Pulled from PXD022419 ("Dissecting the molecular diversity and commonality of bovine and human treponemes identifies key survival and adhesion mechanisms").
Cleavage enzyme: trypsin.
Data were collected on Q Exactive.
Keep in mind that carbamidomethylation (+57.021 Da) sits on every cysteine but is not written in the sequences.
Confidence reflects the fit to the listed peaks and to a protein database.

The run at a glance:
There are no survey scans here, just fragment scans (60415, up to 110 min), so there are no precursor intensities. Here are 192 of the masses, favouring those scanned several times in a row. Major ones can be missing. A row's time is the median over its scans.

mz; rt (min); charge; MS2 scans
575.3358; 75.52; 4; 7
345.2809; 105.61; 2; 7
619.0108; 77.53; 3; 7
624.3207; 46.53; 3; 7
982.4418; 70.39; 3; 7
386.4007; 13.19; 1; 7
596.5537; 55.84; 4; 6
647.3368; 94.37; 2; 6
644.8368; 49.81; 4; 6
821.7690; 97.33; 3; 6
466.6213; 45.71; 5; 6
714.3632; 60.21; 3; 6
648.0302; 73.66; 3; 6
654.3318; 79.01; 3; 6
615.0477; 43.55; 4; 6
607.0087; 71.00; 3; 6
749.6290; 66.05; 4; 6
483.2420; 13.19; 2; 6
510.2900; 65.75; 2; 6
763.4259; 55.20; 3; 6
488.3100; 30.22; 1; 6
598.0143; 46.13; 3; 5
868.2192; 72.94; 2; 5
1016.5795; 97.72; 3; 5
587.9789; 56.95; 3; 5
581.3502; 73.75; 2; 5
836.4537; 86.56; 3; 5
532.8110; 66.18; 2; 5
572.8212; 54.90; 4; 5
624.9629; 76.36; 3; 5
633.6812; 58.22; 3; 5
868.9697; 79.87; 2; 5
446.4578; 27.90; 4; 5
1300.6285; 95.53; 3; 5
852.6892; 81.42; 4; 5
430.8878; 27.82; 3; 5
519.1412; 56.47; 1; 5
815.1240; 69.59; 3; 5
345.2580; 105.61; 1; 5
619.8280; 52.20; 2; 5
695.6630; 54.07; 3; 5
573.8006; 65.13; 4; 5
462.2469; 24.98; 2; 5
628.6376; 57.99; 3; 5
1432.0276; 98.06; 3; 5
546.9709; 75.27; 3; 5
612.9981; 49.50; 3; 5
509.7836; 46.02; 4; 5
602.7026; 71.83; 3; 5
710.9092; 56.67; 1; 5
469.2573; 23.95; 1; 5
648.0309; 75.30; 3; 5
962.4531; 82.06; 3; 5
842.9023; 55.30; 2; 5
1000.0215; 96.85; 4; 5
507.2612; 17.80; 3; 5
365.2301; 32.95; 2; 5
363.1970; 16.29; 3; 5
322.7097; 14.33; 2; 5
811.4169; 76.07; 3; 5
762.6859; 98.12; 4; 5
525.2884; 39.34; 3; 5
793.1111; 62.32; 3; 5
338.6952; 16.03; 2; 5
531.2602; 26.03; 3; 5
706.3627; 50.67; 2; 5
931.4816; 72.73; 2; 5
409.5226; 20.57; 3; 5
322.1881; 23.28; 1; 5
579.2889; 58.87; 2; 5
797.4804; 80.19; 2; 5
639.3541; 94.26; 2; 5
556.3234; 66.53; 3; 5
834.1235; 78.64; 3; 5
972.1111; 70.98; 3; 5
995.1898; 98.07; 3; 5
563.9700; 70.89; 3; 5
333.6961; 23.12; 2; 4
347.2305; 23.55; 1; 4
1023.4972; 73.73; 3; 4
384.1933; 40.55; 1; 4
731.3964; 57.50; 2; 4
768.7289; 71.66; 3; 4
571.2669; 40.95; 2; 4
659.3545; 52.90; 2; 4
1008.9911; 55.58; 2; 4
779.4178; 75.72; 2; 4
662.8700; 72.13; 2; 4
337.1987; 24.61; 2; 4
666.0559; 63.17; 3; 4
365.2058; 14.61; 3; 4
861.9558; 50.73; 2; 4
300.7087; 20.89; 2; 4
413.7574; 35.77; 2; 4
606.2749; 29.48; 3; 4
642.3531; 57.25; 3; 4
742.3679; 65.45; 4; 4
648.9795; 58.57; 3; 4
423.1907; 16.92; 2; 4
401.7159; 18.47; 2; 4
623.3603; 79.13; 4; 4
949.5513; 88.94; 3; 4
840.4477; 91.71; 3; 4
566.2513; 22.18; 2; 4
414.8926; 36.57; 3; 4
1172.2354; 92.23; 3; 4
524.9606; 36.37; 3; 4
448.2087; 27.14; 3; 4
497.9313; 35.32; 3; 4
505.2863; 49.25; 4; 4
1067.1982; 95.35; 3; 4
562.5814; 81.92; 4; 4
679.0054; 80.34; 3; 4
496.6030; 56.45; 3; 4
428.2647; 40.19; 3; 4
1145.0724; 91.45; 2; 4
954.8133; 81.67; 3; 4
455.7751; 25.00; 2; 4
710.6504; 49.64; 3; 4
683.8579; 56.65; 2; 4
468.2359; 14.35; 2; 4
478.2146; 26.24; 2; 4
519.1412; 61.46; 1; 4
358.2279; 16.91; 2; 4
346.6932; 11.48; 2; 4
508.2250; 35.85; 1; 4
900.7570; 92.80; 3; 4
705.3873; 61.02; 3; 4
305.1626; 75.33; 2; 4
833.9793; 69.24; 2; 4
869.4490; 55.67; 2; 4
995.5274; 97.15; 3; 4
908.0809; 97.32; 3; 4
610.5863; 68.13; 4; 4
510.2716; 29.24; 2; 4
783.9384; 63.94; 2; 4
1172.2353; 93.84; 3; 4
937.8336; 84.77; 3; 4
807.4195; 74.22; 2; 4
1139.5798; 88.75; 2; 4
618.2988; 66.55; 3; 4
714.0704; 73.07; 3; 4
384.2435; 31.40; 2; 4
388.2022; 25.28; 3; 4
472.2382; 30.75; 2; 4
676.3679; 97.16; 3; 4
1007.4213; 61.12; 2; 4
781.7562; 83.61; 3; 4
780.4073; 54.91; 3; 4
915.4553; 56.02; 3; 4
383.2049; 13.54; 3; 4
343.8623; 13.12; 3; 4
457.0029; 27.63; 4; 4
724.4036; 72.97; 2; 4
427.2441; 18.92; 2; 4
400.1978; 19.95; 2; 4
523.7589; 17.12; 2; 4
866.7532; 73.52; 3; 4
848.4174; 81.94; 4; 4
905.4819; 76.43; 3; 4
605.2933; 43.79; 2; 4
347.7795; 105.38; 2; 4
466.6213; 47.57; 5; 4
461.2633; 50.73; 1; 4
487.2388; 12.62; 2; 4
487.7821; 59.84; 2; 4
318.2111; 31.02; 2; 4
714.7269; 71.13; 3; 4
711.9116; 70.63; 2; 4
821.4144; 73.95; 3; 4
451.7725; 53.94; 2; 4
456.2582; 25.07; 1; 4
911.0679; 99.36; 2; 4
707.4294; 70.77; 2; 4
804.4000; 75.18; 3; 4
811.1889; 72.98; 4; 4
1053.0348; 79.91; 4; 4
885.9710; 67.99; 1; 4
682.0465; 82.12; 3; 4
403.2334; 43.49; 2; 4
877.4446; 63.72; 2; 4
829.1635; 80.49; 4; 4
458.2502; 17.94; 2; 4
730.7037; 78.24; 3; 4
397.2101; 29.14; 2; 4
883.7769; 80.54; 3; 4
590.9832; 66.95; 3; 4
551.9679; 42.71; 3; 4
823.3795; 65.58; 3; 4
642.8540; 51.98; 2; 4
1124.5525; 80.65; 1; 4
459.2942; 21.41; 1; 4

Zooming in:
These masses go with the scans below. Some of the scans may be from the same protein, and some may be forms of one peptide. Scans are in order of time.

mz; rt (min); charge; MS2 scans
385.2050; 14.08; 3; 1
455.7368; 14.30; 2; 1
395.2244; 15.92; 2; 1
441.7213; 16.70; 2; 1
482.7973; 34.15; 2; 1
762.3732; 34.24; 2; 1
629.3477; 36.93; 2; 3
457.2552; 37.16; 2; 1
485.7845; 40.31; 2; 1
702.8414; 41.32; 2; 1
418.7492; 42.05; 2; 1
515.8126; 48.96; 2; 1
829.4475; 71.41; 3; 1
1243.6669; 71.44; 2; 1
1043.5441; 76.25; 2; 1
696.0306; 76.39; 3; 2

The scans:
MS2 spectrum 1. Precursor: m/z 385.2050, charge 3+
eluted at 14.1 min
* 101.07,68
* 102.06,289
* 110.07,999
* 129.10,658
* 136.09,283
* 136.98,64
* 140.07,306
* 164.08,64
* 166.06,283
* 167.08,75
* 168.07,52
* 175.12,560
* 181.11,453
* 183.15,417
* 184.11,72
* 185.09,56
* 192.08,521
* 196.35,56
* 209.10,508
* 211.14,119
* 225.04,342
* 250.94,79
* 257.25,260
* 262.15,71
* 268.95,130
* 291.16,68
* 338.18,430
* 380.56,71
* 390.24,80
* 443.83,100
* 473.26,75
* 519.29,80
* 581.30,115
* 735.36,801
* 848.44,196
Fragment matches: y1 +R 175.12, y2 +S 262.15, y3 +K 390.24, y4 +E 519.29, y6 +SE 735.36, y7 +L 848.44, y8(2+) +P 473.26, b2 +AH 209.10, a2 181.11, int. PL-28 183.15, int. PL 211.14, immonium E 102.06, immonium H 110.07
Hits:
* AHPLSEEKSR (99%)

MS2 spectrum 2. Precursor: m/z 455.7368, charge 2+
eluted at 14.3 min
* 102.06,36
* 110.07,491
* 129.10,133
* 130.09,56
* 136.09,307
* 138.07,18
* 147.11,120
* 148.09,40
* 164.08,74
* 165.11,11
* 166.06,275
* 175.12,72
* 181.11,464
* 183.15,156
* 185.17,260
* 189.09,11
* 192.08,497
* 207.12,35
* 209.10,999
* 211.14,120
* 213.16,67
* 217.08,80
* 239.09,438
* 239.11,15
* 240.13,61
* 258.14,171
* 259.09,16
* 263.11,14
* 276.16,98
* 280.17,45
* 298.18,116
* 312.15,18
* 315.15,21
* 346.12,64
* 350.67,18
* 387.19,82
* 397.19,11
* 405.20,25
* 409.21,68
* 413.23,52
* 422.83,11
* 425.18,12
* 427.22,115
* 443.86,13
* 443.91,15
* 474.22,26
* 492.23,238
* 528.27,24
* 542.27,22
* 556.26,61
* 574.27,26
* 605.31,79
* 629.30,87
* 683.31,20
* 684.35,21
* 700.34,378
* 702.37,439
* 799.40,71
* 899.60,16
Relative to scan 1, the neutral mass is about 243.13 Da lighter. Recurring here: that scan's b2. Moved by the same mass: scan 1's y3 to 147.11 (y1 here), y4 to 276.16 (y2 here), y6 to 492.23 (y4 here), y7 to 605.31 (y5 here).
Fragment matches: y1 +K 147.11, y2 +E 276.16, y3 +E 405.20, y4 +S 492.23, y5 +L 605.31, y6 +P 702.37, b2 +AH 209.10, y1-18 129.10, y1-17 130.09, y2-18 258.14, y3-18 387.19, y4-18 474.22, y6-18 684.35, a2 181.11, int. PL-28 183.15, int. SE-28 189.09, int. PL 211.14, int. SE 217.08, int. EE 259.09, int. PLS-18 280.17, int. PLS 298.18, int. SEE 346.12, int. PLSE 427.22, int. PLSEE 556.26, immonium E 102.06, immonium H 110.07
Hits:
* AHPLSEEK (99%)

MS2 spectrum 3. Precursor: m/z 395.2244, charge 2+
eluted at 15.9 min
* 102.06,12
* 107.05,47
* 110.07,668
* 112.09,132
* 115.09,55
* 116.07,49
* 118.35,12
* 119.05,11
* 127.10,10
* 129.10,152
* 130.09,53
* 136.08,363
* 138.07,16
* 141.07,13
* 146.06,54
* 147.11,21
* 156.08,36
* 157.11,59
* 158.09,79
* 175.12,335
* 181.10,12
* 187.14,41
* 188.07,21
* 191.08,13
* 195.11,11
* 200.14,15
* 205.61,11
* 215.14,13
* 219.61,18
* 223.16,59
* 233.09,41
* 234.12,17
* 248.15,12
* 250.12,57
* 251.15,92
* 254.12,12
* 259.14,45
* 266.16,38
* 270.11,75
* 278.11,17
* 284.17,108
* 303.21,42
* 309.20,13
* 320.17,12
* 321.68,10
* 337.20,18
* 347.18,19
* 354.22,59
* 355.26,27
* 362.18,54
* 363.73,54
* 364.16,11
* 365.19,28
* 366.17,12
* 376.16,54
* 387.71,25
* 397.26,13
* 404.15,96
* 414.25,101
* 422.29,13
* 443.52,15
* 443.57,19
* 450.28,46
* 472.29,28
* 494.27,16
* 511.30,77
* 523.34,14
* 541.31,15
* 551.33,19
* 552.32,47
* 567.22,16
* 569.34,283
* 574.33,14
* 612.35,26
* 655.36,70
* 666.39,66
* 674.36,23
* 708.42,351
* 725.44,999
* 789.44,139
Fragment matches: no assignments
Hits: not identified

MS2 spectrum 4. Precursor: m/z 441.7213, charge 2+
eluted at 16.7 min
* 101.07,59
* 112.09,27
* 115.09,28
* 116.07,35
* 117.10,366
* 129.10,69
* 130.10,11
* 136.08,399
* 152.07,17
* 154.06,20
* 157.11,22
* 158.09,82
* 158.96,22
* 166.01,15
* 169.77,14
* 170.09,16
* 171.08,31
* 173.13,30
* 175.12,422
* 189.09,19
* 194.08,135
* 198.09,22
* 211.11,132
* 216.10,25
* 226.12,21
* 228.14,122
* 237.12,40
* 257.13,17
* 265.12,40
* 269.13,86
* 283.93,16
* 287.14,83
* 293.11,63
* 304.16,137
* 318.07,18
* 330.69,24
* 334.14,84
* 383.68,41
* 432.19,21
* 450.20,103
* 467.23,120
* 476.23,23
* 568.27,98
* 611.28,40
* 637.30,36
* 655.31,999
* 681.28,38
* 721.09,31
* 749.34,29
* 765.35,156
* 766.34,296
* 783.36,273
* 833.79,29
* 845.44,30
Fragment matches: y1 +R 175.12, y2 +E 304.16, y3 +Y 467.23, y4 +T 568.27, y5 +S 655.31, y6 +Q 783.36, b2 +VQ 228.14, y1-18 157.11, y1-17 158.09, y2-17 287.14, y3-17 450.20, y5-18 637.30, y6-18 765.35, y6-17 766.34, b2-17 211.11, int. ST-18 171.08, int. ST 189.09, int. QS-18 198.09, int. QS 216.10, int. TY-28 237.12, int. TY 265.12, int. YE 293.11, immonium Q 101.07, immonium R-17 112.09, immonium Y 136.08
Hits:
* VQSTYER (99%)

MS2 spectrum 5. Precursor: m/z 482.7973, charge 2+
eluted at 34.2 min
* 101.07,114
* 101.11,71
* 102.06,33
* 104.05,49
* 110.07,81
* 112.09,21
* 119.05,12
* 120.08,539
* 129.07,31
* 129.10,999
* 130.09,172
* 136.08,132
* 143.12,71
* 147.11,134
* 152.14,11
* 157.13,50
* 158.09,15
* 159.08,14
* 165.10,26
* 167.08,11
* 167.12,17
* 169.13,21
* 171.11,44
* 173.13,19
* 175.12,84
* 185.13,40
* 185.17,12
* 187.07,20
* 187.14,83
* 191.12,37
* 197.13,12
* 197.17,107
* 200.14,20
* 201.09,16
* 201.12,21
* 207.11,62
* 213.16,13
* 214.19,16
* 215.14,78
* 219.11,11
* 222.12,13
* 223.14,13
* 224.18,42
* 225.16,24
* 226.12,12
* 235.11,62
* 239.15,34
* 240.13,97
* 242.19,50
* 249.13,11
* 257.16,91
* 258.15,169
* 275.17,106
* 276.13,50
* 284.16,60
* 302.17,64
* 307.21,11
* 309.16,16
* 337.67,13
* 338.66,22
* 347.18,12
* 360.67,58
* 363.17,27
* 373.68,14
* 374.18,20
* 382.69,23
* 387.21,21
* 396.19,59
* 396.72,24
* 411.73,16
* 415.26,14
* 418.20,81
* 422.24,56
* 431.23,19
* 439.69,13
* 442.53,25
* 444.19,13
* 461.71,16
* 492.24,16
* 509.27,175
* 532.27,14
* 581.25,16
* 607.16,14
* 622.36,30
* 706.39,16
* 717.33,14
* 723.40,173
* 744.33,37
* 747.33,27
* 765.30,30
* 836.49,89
Fragment matches: y1 +K 147.11, y2 +Q 275.17, y3 +F 422.24, y4 +S 509.27, y5 +L 622.36, y6 +T 723.40, y7 +L 836.49, b2 +KL 242.19, y1-18 129.10, y1-17 130.09, y2-18 257.16, y2-17 258.15, y4-17 492.24, b2-18 224.18, b2-17 225.16, a1 101.11, a2 214.19, int. TLS-18 284.16, int. TLS 302.17, int. SFQ 363.17, int. LTLS 415.26, immonium Q 101.07, immonium F 120.08
Hits:
* KLTLSFQK (99%)

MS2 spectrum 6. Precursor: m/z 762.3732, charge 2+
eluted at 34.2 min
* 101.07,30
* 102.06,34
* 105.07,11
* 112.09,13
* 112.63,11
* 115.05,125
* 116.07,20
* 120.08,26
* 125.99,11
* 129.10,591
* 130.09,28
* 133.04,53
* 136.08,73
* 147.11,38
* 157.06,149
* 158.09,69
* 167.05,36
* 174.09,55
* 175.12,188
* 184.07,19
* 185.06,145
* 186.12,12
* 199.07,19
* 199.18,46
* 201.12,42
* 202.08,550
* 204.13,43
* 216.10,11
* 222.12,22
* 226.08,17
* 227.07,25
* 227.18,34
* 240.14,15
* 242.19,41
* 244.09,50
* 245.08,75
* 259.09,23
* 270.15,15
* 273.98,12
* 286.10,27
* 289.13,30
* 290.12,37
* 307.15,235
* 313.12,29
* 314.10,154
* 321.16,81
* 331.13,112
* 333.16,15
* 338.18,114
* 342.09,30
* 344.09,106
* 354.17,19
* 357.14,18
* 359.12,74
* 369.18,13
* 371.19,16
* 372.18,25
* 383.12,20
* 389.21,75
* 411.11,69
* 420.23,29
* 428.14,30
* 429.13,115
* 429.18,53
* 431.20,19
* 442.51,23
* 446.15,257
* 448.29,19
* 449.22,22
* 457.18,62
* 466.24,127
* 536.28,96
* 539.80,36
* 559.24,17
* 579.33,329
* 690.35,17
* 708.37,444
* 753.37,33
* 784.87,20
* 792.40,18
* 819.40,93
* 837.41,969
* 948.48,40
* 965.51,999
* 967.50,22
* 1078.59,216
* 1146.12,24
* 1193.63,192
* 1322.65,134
Fragment matches: y1 +R 175.12, y2 +Y 338.18, y3 +Q 466.24, y4 +I 579.33, y5 +E 708.37, y6 +E 837.41, y7 +K 965.51, y8 +L 1078.59, y8(2+) 539.80, y9 +D 1193.63, y10 +E 1322.65, b2 +SN 202.08, b3 +E 331.13, b4 +D 446.15, b5 +L 559.24, y1-17 158.09, y2-17 321.16, y3-17 449.22, y5-18 690.35, y6-18 819.40, y7-17 948.48, b2-18 184.07, b2-17 185.06, b3-18 313.12, b3-17 314.10, b4-18 428.14, b4-17 429.13, a2 174.09, p-18(2+) 753.37, int. NE-28 216.10, int. NE-18 226.08, int. ED-18 227.07, int. LK 242.19, int. NE 244.09, int. ED 245.08, int. EE 259.09, int. NED 359.12, immonium Q 101.07, immonium E 102.06, immonium R-17 112.09, immonium Y 136.08
Hits:
* SNEDLKEEIQYR (99%)

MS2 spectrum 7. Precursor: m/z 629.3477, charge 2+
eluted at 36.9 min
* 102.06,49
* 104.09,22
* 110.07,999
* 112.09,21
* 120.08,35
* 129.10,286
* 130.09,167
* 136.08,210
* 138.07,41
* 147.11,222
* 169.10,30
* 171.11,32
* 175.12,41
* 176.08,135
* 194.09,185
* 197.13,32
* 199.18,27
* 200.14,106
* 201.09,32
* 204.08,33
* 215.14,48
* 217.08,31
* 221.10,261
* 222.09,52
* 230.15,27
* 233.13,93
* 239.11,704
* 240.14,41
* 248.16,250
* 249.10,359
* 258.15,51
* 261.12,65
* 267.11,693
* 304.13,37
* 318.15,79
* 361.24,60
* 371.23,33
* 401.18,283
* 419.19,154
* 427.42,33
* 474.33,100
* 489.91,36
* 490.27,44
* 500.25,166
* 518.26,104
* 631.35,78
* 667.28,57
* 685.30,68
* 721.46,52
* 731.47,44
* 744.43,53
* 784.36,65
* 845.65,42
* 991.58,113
Fragment matches: y1 +K 147.11, y2 +T 248.16, y3 +L 361.24, y4 +L 474.33, y7 +GTV 731.47, y9 +PY 991.58, b2 +HE 267.11, b6 685.30, b7 +V 784.36, y1-18 129.10, y1-17 130.09, y2-18 230.15, b2-18 249.10, b6-18 667.28, a2 239.11, int. LT-18 197.13, int. LT 215.14, int. PY-28 233.13, int. GTV-18 240.14, int. GTV 258.15, int. PY 261.12, int. PYG 318.15, int. GTVL 371.23, int. PYGT 419.19, int. PYGTV 518.26, int. PYGTVL 631.35, immonium E 102.06, immonium H 110.07, immonium Y 136.08
Hits:
* HEPYGTVLLTK (99%)

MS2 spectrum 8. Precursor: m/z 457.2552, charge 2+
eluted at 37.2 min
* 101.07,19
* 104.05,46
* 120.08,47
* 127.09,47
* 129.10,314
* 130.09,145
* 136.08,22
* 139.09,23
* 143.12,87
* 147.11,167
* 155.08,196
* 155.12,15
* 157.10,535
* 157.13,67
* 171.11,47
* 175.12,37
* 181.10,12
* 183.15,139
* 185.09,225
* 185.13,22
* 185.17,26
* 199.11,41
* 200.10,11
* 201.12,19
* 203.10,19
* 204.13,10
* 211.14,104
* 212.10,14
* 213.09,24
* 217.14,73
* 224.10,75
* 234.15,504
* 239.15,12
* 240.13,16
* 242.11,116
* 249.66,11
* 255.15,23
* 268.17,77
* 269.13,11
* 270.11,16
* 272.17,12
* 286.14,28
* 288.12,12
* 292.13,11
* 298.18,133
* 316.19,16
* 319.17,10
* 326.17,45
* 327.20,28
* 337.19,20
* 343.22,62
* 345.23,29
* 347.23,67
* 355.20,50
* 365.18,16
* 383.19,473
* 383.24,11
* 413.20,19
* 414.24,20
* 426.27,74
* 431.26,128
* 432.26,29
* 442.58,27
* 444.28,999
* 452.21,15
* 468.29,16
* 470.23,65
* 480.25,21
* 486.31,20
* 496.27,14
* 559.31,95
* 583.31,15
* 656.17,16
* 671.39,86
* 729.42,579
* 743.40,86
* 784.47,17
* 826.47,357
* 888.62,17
Fragment matches: y1 +K 147.11, y2 +S 234.15, y3 +L 347.23, y4 +P 444.28, y5 +D 559.31, y7 +GL 729.42, y8 +P 826.47, b2 +SP 185.09, b3 +G 242.11, b4 +L 355.20, b5 +D 470.23, y1-18 129.10, y1-17 130.09, y4-18 426.27, b3-18 224.10, b4-18 337.19, b5-18 452.21, a2 157.10, a4 327.20, int. PG-28 127.09, int. GL-28 143.12, int. PG 155.08, int. GL 171.11, int. PL-28 183.15, int. LS 201.12, int. PL 211.14, int. DP 213.09, int. PGL 268.17, int. GLD 286.14, int. PLS 298.18, int. LDP 326.17, int. PGLD 383.19, int. DPLS 413.20, int. PGLDP 480.25
Hits:
* SPGLDPLSK (99%)

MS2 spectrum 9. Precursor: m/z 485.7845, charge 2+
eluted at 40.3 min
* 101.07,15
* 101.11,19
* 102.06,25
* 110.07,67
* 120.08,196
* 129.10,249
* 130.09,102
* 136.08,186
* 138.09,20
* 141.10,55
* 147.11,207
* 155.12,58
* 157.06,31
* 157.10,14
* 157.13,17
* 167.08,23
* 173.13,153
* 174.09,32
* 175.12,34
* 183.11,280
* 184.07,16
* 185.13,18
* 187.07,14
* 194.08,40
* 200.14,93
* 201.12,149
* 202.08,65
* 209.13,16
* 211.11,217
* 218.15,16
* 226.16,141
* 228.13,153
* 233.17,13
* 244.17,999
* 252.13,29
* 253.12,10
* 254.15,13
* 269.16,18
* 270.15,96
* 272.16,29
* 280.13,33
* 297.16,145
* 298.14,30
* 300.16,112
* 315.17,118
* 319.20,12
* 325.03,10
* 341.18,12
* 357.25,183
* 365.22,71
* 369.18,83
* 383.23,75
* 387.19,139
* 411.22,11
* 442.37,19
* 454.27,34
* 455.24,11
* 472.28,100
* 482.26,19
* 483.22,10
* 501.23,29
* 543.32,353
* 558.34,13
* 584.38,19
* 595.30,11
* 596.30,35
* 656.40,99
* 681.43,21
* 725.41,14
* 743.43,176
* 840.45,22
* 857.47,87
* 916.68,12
Fragment matches: y1 +K 147.11, y2 +P 244.17, y3 +L 357.25, y4 +D 472.28, y5 +A 543.32, y5(2+) 272.16, y6 +I 656.40, y7 +S 743.43, y8 +N 857.47, b2 +LN 228.13, b3 +S 315.17, y1-18 129.10, y1-17 130.09, y2-18 226.16, y4-18 454.27, y8-17 840.45, b2-17 211.11, b3-18 297.16, b3-17 298.14, b4-17 411.22, b5-17 482.26, b6-18 596.30, a2 200.14, int. IA-28 157.13, int. SI-28 173.13, int. NS-28 174.09, int. SI-18 183.11, int. NS-18 184.07, int. IA 185.13, int. AD 187.07, int. SI 201.12, int. NS 202.08, int. IAD 300.16, int. SIAD 387.19, immonium K 101.11
Hits:
* LNSIADLPK (99%)

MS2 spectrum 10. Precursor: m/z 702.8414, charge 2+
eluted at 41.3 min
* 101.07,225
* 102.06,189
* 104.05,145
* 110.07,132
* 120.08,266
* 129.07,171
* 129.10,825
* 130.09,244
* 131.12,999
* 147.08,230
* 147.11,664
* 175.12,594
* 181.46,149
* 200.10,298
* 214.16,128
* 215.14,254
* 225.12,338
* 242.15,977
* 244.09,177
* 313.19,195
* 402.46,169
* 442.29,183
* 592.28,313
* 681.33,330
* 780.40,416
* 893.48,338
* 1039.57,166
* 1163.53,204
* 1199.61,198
Fragment matches: no assignments
Hits: not identified

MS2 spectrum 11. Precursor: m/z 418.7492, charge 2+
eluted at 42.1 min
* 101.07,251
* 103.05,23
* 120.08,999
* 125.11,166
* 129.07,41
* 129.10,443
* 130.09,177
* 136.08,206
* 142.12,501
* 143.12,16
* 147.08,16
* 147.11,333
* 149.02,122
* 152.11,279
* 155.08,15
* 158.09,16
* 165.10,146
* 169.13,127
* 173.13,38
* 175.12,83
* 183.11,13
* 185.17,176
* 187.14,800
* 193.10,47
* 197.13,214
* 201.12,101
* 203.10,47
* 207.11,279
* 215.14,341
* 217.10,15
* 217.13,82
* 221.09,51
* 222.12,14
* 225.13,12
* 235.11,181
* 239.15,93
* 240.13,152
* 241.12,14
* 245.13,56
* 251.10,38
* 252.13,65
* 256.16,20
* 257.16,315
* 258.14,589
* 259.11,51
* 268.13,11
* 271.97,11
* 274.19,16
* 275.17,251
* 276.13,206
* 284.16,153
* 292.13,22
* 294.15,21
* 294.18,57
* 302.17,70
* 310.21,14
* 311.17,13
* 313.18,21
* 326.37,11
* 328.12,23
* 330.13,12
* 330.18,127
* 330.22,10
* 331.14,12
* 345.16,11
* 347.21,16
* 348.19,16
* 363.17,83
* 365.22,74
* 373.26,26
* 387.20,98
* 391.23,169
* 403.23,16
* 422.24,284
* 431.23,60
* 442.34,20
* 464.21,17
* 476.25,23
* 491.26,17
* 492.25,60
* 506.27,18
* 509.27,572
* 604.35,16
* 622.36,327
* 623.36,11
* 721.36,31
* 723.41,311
Relative to scan 5, the neutral mass is about 128.10 Da lighter. The peaks in common include that scan's y1, y2, y3, y4, y5 and y6.
Fragment matches: y1 +K 147.11, y2 +Q 275.17, y3 +F 422.24, y4 +S 509.27, y5 +L 622.36, y6 +T 723.41, b2 +LT 215.14, y1-18 129.10, y1-17 130.09, y2-18 257.16, y2-17 258.14, y4-18 491.26, y4-17 492.25, y5-18 604.35, b2-18 197.13, b3-18 310.21, a2 187.14, int. LS-28 173.13, int. LS-18 183.11, int. LS 201.12, int. SF-28 207.11, int. SF-18 217.10, int. SF 235.11, int. FQ 276.13, int. TLS-18 284.16, int. TLS 302.17, int. LSF-18 330.18, int. SFQ-18 345.16, int. LSF 348.19, int. SFQ 363.17, int. LSFQ 476.25, immonium Q 101.07, immonium F 120.08
Hits:
* LTLSFQK (99%)

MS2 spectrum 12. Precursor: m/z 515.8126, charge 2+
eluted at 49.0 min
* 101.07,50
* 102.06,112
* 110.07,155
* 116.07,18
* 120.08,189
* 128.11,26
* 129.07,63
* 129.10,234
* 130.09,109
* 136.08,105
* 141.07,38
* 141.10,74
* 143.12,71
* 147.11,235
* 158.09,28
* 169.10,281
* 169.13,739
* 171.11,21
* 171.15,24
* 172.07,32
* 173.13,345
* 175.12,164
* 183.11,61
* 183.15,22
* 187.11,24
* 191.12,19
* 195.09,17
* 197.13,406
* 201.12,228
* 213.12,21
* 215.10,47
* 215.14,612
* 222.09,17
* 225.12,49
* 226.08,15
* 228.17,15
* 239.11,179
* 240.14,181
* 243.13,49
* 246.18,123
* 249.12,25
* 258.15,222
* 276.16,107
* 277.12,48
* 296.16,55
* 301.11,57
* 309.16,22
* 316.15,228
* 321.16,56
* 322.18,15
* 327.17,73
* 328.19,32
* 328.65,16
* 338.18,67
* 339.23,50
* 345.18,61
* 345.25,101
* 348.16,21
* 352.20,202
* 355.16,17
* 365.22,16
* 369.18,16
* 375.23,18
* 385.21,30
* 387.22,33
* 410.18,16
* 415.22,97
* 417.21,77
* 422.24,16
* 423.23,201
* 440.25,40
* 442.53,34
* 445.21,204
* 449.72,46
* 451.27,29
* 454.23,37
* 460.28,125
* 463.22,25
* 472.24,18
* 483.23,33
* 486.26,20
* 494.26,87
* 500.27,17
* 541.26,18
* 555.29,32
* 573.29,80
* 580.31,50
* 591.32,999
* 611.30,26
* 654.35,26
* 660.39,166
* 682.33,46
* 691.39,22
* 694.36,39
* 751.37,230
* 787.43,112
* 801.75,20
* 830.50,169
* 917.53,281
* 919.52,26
Fragment matches: y1 +K 147.11, y2 +V 246.18, y3 +V 345.25, y4 +D 460.28, y6 +SI 660.39, y8 +GL 830.50, y9 +S 917.53, b2 +IS 201.12, b3 +G 258.15, y1-18 129.10, y1-17 130.09, y2-18 228.17, b2-18 183.11, b3-18 240.14, b5-18 440.25, a2 173.13, int. IDV 328.19, int. SGLS 345.18, int. SIDV 415.22
Hits:
* ISGLSIDVVK (99%)
Probably co-isolated: THLMQAIGNEIYR, charge 3, m/z 515.94; its peaks: y1 175.12, b2 239.11, y2 338.18, b3 352.20, y3 451.27, y4 580.31, b5 611.30, b6 682.33, y5 694.36, y6 751.37

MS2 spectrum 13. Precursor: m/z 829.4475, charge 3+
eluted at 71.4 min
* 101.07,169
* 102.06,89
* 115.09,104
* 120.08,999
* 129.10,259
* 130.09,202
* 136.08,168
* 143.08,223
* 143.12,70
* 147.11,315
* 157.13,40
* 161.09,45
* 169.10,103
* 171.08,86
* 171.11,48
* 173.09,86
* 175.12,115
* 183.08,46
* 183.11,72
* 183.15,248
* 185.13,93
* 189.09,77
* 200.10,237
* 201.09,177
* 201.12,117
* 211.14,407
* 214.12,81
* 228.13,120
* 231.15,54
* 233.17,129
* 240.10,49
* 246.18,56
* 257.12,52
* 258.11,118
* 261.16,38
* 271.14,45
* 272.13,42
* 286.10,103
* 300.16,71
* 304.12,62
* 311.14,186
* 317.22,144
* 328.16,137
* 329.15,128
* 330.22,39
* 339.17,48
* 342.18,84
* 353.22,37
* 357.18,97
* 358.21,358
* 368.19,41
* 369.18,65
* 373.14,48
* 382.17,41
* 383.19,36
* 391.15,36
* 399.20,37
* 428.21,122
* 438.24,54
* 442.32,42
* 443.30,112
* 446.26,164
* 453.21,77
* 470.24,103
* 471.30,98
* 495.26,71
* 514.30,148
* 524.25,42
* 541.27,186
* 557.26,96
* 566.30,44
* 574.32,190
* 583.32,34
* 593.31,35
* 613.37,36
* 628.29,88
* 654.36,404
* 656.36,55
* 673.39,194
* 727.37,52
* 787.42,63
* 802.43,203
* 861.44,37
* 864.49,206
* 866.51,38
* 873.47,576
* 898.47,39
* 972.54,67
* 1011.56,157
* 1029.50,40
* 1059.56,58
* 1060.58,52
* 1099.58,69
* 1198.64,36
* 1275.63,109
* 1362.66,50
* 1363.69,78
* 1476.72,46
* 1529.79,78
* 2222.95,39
Fragment matches: y1 +K 147.11, y2 +V 246.18, y3 +A 317.22, y4 +E 446.26, y5 +Q 574.32, y6 +V 673.39, y7 +E 802.43, y8 +A 873.47, y9 +V 972.54, b2 +AA 143.08, b3 +A 214.12, b4 +Q 342.18, b5 +Q 470.24, b6 +A 541.27, b7 +L 654.36, b10 +PLF 1011.56, y1-18 129.10, y1-17 130.09, b5-17 453.21, b6-17 524.25, a2 115.09, int. VA-28 143.12, int. AL-28 157.13, int. ST-28 161.09, int. ST-18 171.08, int. VA 171.11, int. AE-28 173.09, int. AE-18 183.08, int. IS-18 183.11, int. LP-28 183.15, int. AL 185.13, int. ST 189.09, int. AQ 200.10, int. AE 201.09, int. IS 201.12, int. LP 211.14, int. VQ 228.13, int. LF-28 233.17, int. QE-18 240.10, int. QQ 257.12, int. QE 258.11, int. LF 261.16, int. AAQ 271.14, int. STD-18 286.10, int. VAE 300.16, int. STD 304.12, int. QEA-18 311.14, int. AQQ 328.16, int. QEA 329.15, int. EVQ-18 339.17, int. EVQ 357.18, int. PLF 358.21, int. STDS 391.15, int. AEVQ 428.21, int. LPLF 471.30, immonium Q 101.07, immonium E 102.06, immonium F 120.08
Hits:
* AAAQQALPLFISTDSVAEVQEAVK (99%)

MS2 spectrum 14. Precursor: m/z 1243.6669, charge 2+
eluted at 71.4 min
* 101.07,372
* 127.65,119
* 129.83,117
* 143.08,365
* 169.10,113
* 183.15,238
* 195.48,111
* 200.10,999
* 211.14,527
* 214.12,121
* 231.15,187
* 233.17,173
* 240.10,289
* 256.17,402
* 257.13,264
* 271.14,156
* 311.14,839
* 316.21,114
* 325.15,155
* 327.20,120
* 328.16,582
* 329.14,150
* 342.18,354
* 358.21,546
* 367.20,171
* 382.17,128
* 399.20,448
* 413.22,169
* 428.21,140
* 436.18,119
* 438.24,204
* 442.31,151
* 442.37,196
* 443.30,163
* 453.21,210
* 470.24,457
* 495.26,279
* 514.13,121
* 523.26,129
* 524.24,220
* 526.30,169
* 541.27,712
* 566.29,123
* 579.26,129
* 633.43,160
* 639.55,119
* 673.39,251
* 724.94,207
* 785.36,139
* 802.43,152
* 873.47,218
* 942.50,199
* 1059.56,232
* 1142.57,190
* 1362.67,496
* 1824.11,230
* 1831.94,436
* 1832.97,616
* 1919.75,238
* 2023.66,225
Same neutral mass as scan 13, at another charge and at about the same time. Shared peaks include that scan's b2, b3, b4, b5, b6, y6, y7 and y8.
Fragment matches: y6 673.39, y7 +E 802.43, y8 +A 873.47, y10 +SV 1059.56, y13 +STD 1362.67, y17 1832.97, b2 +AA 143.08, b3 +A 214.12, b4 +Q 342.18, b5 +Q 470.24, b6 +A 541.27, b4-17 325.15, b5-17 453.21, b6-18 523.26, b6-17 524.24, int. AAQ 271.14, int. QEA-18 311.14, int. AQQ 328.16, int. QEA 329.14, int. PLF 358.21, int. AAQQ 399.20, immonium Q 101.07
Hits:
* AAAQQALPLFISTDSVAEVQEAVK (90%)

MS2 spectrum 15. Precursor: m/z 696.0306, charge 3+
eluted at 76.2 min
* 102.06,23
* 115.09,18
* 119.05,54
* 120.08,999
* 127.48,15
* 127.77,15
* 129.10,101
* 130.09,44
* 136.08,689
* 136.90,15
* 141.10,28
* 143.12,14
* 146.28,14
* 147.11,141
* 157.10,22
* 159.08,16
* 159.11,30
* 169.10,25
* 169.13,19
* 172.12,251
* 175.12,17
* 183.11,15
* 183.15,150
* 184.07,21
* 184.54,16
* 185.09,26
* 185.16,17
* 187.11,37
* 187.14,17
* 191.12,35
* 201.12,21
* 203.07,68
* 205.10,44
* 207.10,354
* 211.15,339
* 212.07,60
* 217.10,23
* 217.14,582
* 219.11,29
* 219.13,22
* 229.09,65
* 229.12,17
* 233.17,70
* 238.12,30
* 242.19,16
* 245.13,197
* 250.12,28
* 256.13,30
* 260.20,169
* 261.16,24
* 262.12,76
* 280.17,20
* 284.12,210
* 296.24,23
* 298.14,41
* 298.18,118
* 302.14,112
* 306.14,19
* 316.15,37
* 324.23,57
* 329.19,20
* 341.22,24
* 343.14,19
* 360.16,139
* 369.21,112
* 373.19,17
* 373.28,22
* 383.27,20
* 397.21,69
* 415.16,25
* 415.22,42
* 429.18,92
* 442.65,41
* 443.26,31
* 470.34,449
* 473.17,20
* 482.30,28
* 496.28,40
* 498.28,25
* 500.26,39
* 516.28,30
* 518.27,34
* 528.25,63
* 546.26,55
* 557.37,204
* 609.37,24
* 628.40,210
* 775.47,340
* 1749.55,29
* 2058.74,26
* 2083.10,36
Fragment matches: y1 +K 147.11, y2 +I 260.20, y3 +L 373.28, y3(2+) 187.14, y4 +P 470.34, y5 +S 557.37, y6 +A 628.40, y7 +F 775.47, b2 +ML 245.13, b3 +D 360.16, b5 +SV 546.26, y1-18 129.10, y1-17 130.09, y2-18 242.19, b4-18 429.18, b5-18 528.25, a2 217.14, int. SP-28 157.10, int. AS 159.08, int. SV-28 159.11, int. SV-18 169.10, int. PL-28 183.15, int. SP 185.09, int. SV 187.11, int. FA-28 191.12, int. DS 203.07, int. PL 211.15, int. FA 219.11, int. NN 229.09, int. IF-28 233.17, int. ASP-18 238.12, int. ASP 256.13, int. IF 261.16, int. FN 262.12, int. SPL-18 280.17, int. DSV-18 284.12, int. LDS-18 298.14, int. SPL 298.18, int. DSV 302.14, int. FAS 306.14, int. LDS 316.15, int. PLI 324.23, int. NNN 343.14, int. ASPL 369.21, int. LDSV 415.22, immonium F 120.08, immonium Y 136.08
Hits:
* MLDSVIFNNNYFASPLIK (99%)

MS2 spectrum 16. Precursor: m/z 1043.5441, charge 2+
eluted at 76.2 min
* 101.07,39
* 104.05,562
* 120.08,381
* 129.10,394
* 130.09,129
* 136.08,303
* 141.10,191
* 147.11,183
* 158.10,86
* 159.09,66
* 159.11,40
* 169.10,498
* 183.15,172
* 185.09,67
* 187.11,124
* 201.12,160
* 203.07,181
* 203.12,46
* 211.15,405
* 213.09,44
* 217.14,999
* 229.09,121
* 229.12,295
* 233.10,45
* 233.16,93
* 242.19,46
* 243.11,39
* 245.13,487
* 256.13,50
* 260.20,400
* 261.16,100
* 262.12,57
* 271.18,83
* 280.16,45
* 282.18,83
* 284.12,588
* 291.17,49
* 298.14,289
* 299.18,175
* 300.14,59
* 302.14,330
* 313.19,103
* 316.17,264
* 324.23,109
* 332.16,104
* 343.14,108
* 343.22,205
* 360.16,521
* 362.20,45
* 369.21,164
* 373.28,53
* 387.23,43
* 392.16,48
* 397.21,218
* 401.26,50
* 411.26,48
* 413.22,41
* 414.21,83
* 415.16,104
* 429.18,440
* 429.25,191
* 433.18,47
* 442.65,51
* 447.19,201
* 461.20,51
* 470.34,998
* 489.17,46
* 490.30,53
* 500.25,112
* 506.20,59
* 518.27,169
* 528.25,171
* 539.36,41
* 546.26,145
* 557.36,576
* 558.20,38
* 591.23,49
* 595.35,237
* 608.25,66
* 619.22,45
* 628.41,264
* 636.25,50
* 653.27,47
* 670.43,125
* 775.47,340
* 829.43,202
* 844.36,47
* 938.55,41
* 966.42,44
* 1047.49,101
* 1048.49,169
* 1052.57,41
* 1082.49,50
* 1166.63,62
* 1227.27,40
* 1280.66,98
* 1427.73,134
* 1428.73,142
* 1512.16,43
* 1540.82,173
The same neutral mass as scan 15, at another charge and at about the same time. The peaks in common include that scan's b5, y1, y2, y3, y4, y5, y6 and y7.
Fragment matches: y1 +K 147.11, y2 +I 260.20, y3 +L 373.28, y4 +P 470.34, y5 +S 557.36, y6 +A 628.41, y7 +F 775.47, y8 +Y 938.55, y9 +N 1052.57, y10 +N 1166.63, y11 +N 1280.66, y12 +F 1427.73, y13 +I 1540.82, b2 +ML 245.13, b3 +D 360.16, b4 +S 447.19, b5 +V 546.26, y1-18 129.10, y1-17 130.09, y2-18 242.19, y5-18 539.36, b4-18 429.18, b5-18 528.25, a2 217.14, a3 332.16, a5 518.27, int. SV-28 159.11, int. SV-18 169.10, int. PL-28 183.15, int. SP 185.09, int. SV 187.11, int. LD-28 201.12, int. DS 203.07, int. PL 211.15, int. NN 229.09, int. LD 229.12, int. IF-28 233.16, int. ASP 256.13, int. IF 261.16, int. FN 262.12, int. DSV-18 284.12, int. DSV 302.14, int. PLI 324.23, int. NNN 343.14, int. ASPL 369.21, int. NNY 392.16, int. SPLI 411.26, int. NNNY 506.20, immonium M 104.05, immonium F 120.08, immonium Y 136.08, y12 13C 1428.73
Hits:
* MLDSVIFNNNYFASPLIK (99%)

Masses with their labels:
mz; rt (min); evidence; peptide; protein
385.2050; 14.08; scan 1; AHPLSEEKSR; Uncharacterized protein (A0A0B7GTD6)
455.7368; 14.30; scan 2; AHPLSEEK; Uncharacterized protein (A0A0B7GTD6)
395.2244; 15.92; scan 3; unlabelled; -
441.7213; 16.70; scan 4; VQSTYER; Transcriptional regulator MntR (A0A0B7GPH2)
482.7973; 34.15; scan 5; KLTLSFQK; Uncharacterized protein (A0A0B7GTD6)
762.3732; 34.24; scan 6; SNEDLKEEIQYR; Uncharacterized protein (A0A0B7GTD6)
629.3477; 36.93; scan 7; HEPYGTVLLTK; Transcriptional regulator MntR (A0A0B7GPH2)
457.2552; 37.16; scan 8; SPGLDPLSK; Transcriptional regulator MntR (A0A0B7GPH2)
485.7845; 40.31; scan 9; LNSIADLPK; scpB
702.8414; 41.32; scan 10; unlabelled; -
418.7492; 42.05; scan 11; LTLSFQK; Uncharacterized protein (A0A0B7GTD6)
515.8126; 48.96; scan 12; ISGLSIDVVK; scpB
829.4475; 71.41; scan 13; AAAQQALPLFISTDSVAEVQEAVK; Uncharacterized protein (A0A0B7GTD6)
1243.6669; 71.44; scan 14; AAAQQALPLFISTDSVAEVQEAVK; Uncharacterized protein (A0A0B7GTD6)
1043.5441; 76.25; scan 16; MLDSVIFNNNYFASPLIK; Uncharacterized protein (A0A0B7GTD6)
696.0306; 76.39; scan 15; MLDSVIFNNNYFASPLIK; Uncharacterized protein (A0A0B7GTD6)

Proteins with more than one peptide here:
- Scans 1, 2, 5, 6, 11, 13, 14, 15 and 16: 7 peptides of Uncharacterized protein (FUT82_10420, A0A0B7GTD6, Treponema phagedenis). These scans cover residues 1-42, 71-78, 92-103 and 171-180 of its 193 residues.
- Scans 4, 7 and 8: 3 peptides of Transcriptional regulator MntR (TPHV1_10127, A0A0B7GPH2, Treponema phagedenis). These scans cover residues 79-89, 149-157 and 161-167 of its 170 residues.
- Scans 9 and 12: 2 peptides of SMC-Scp complex subunit ScpB (scpB, A0A0B7GU06, Treponema phagedenis). These scans cover residues 27-36 and 156-164 of its 177 residues.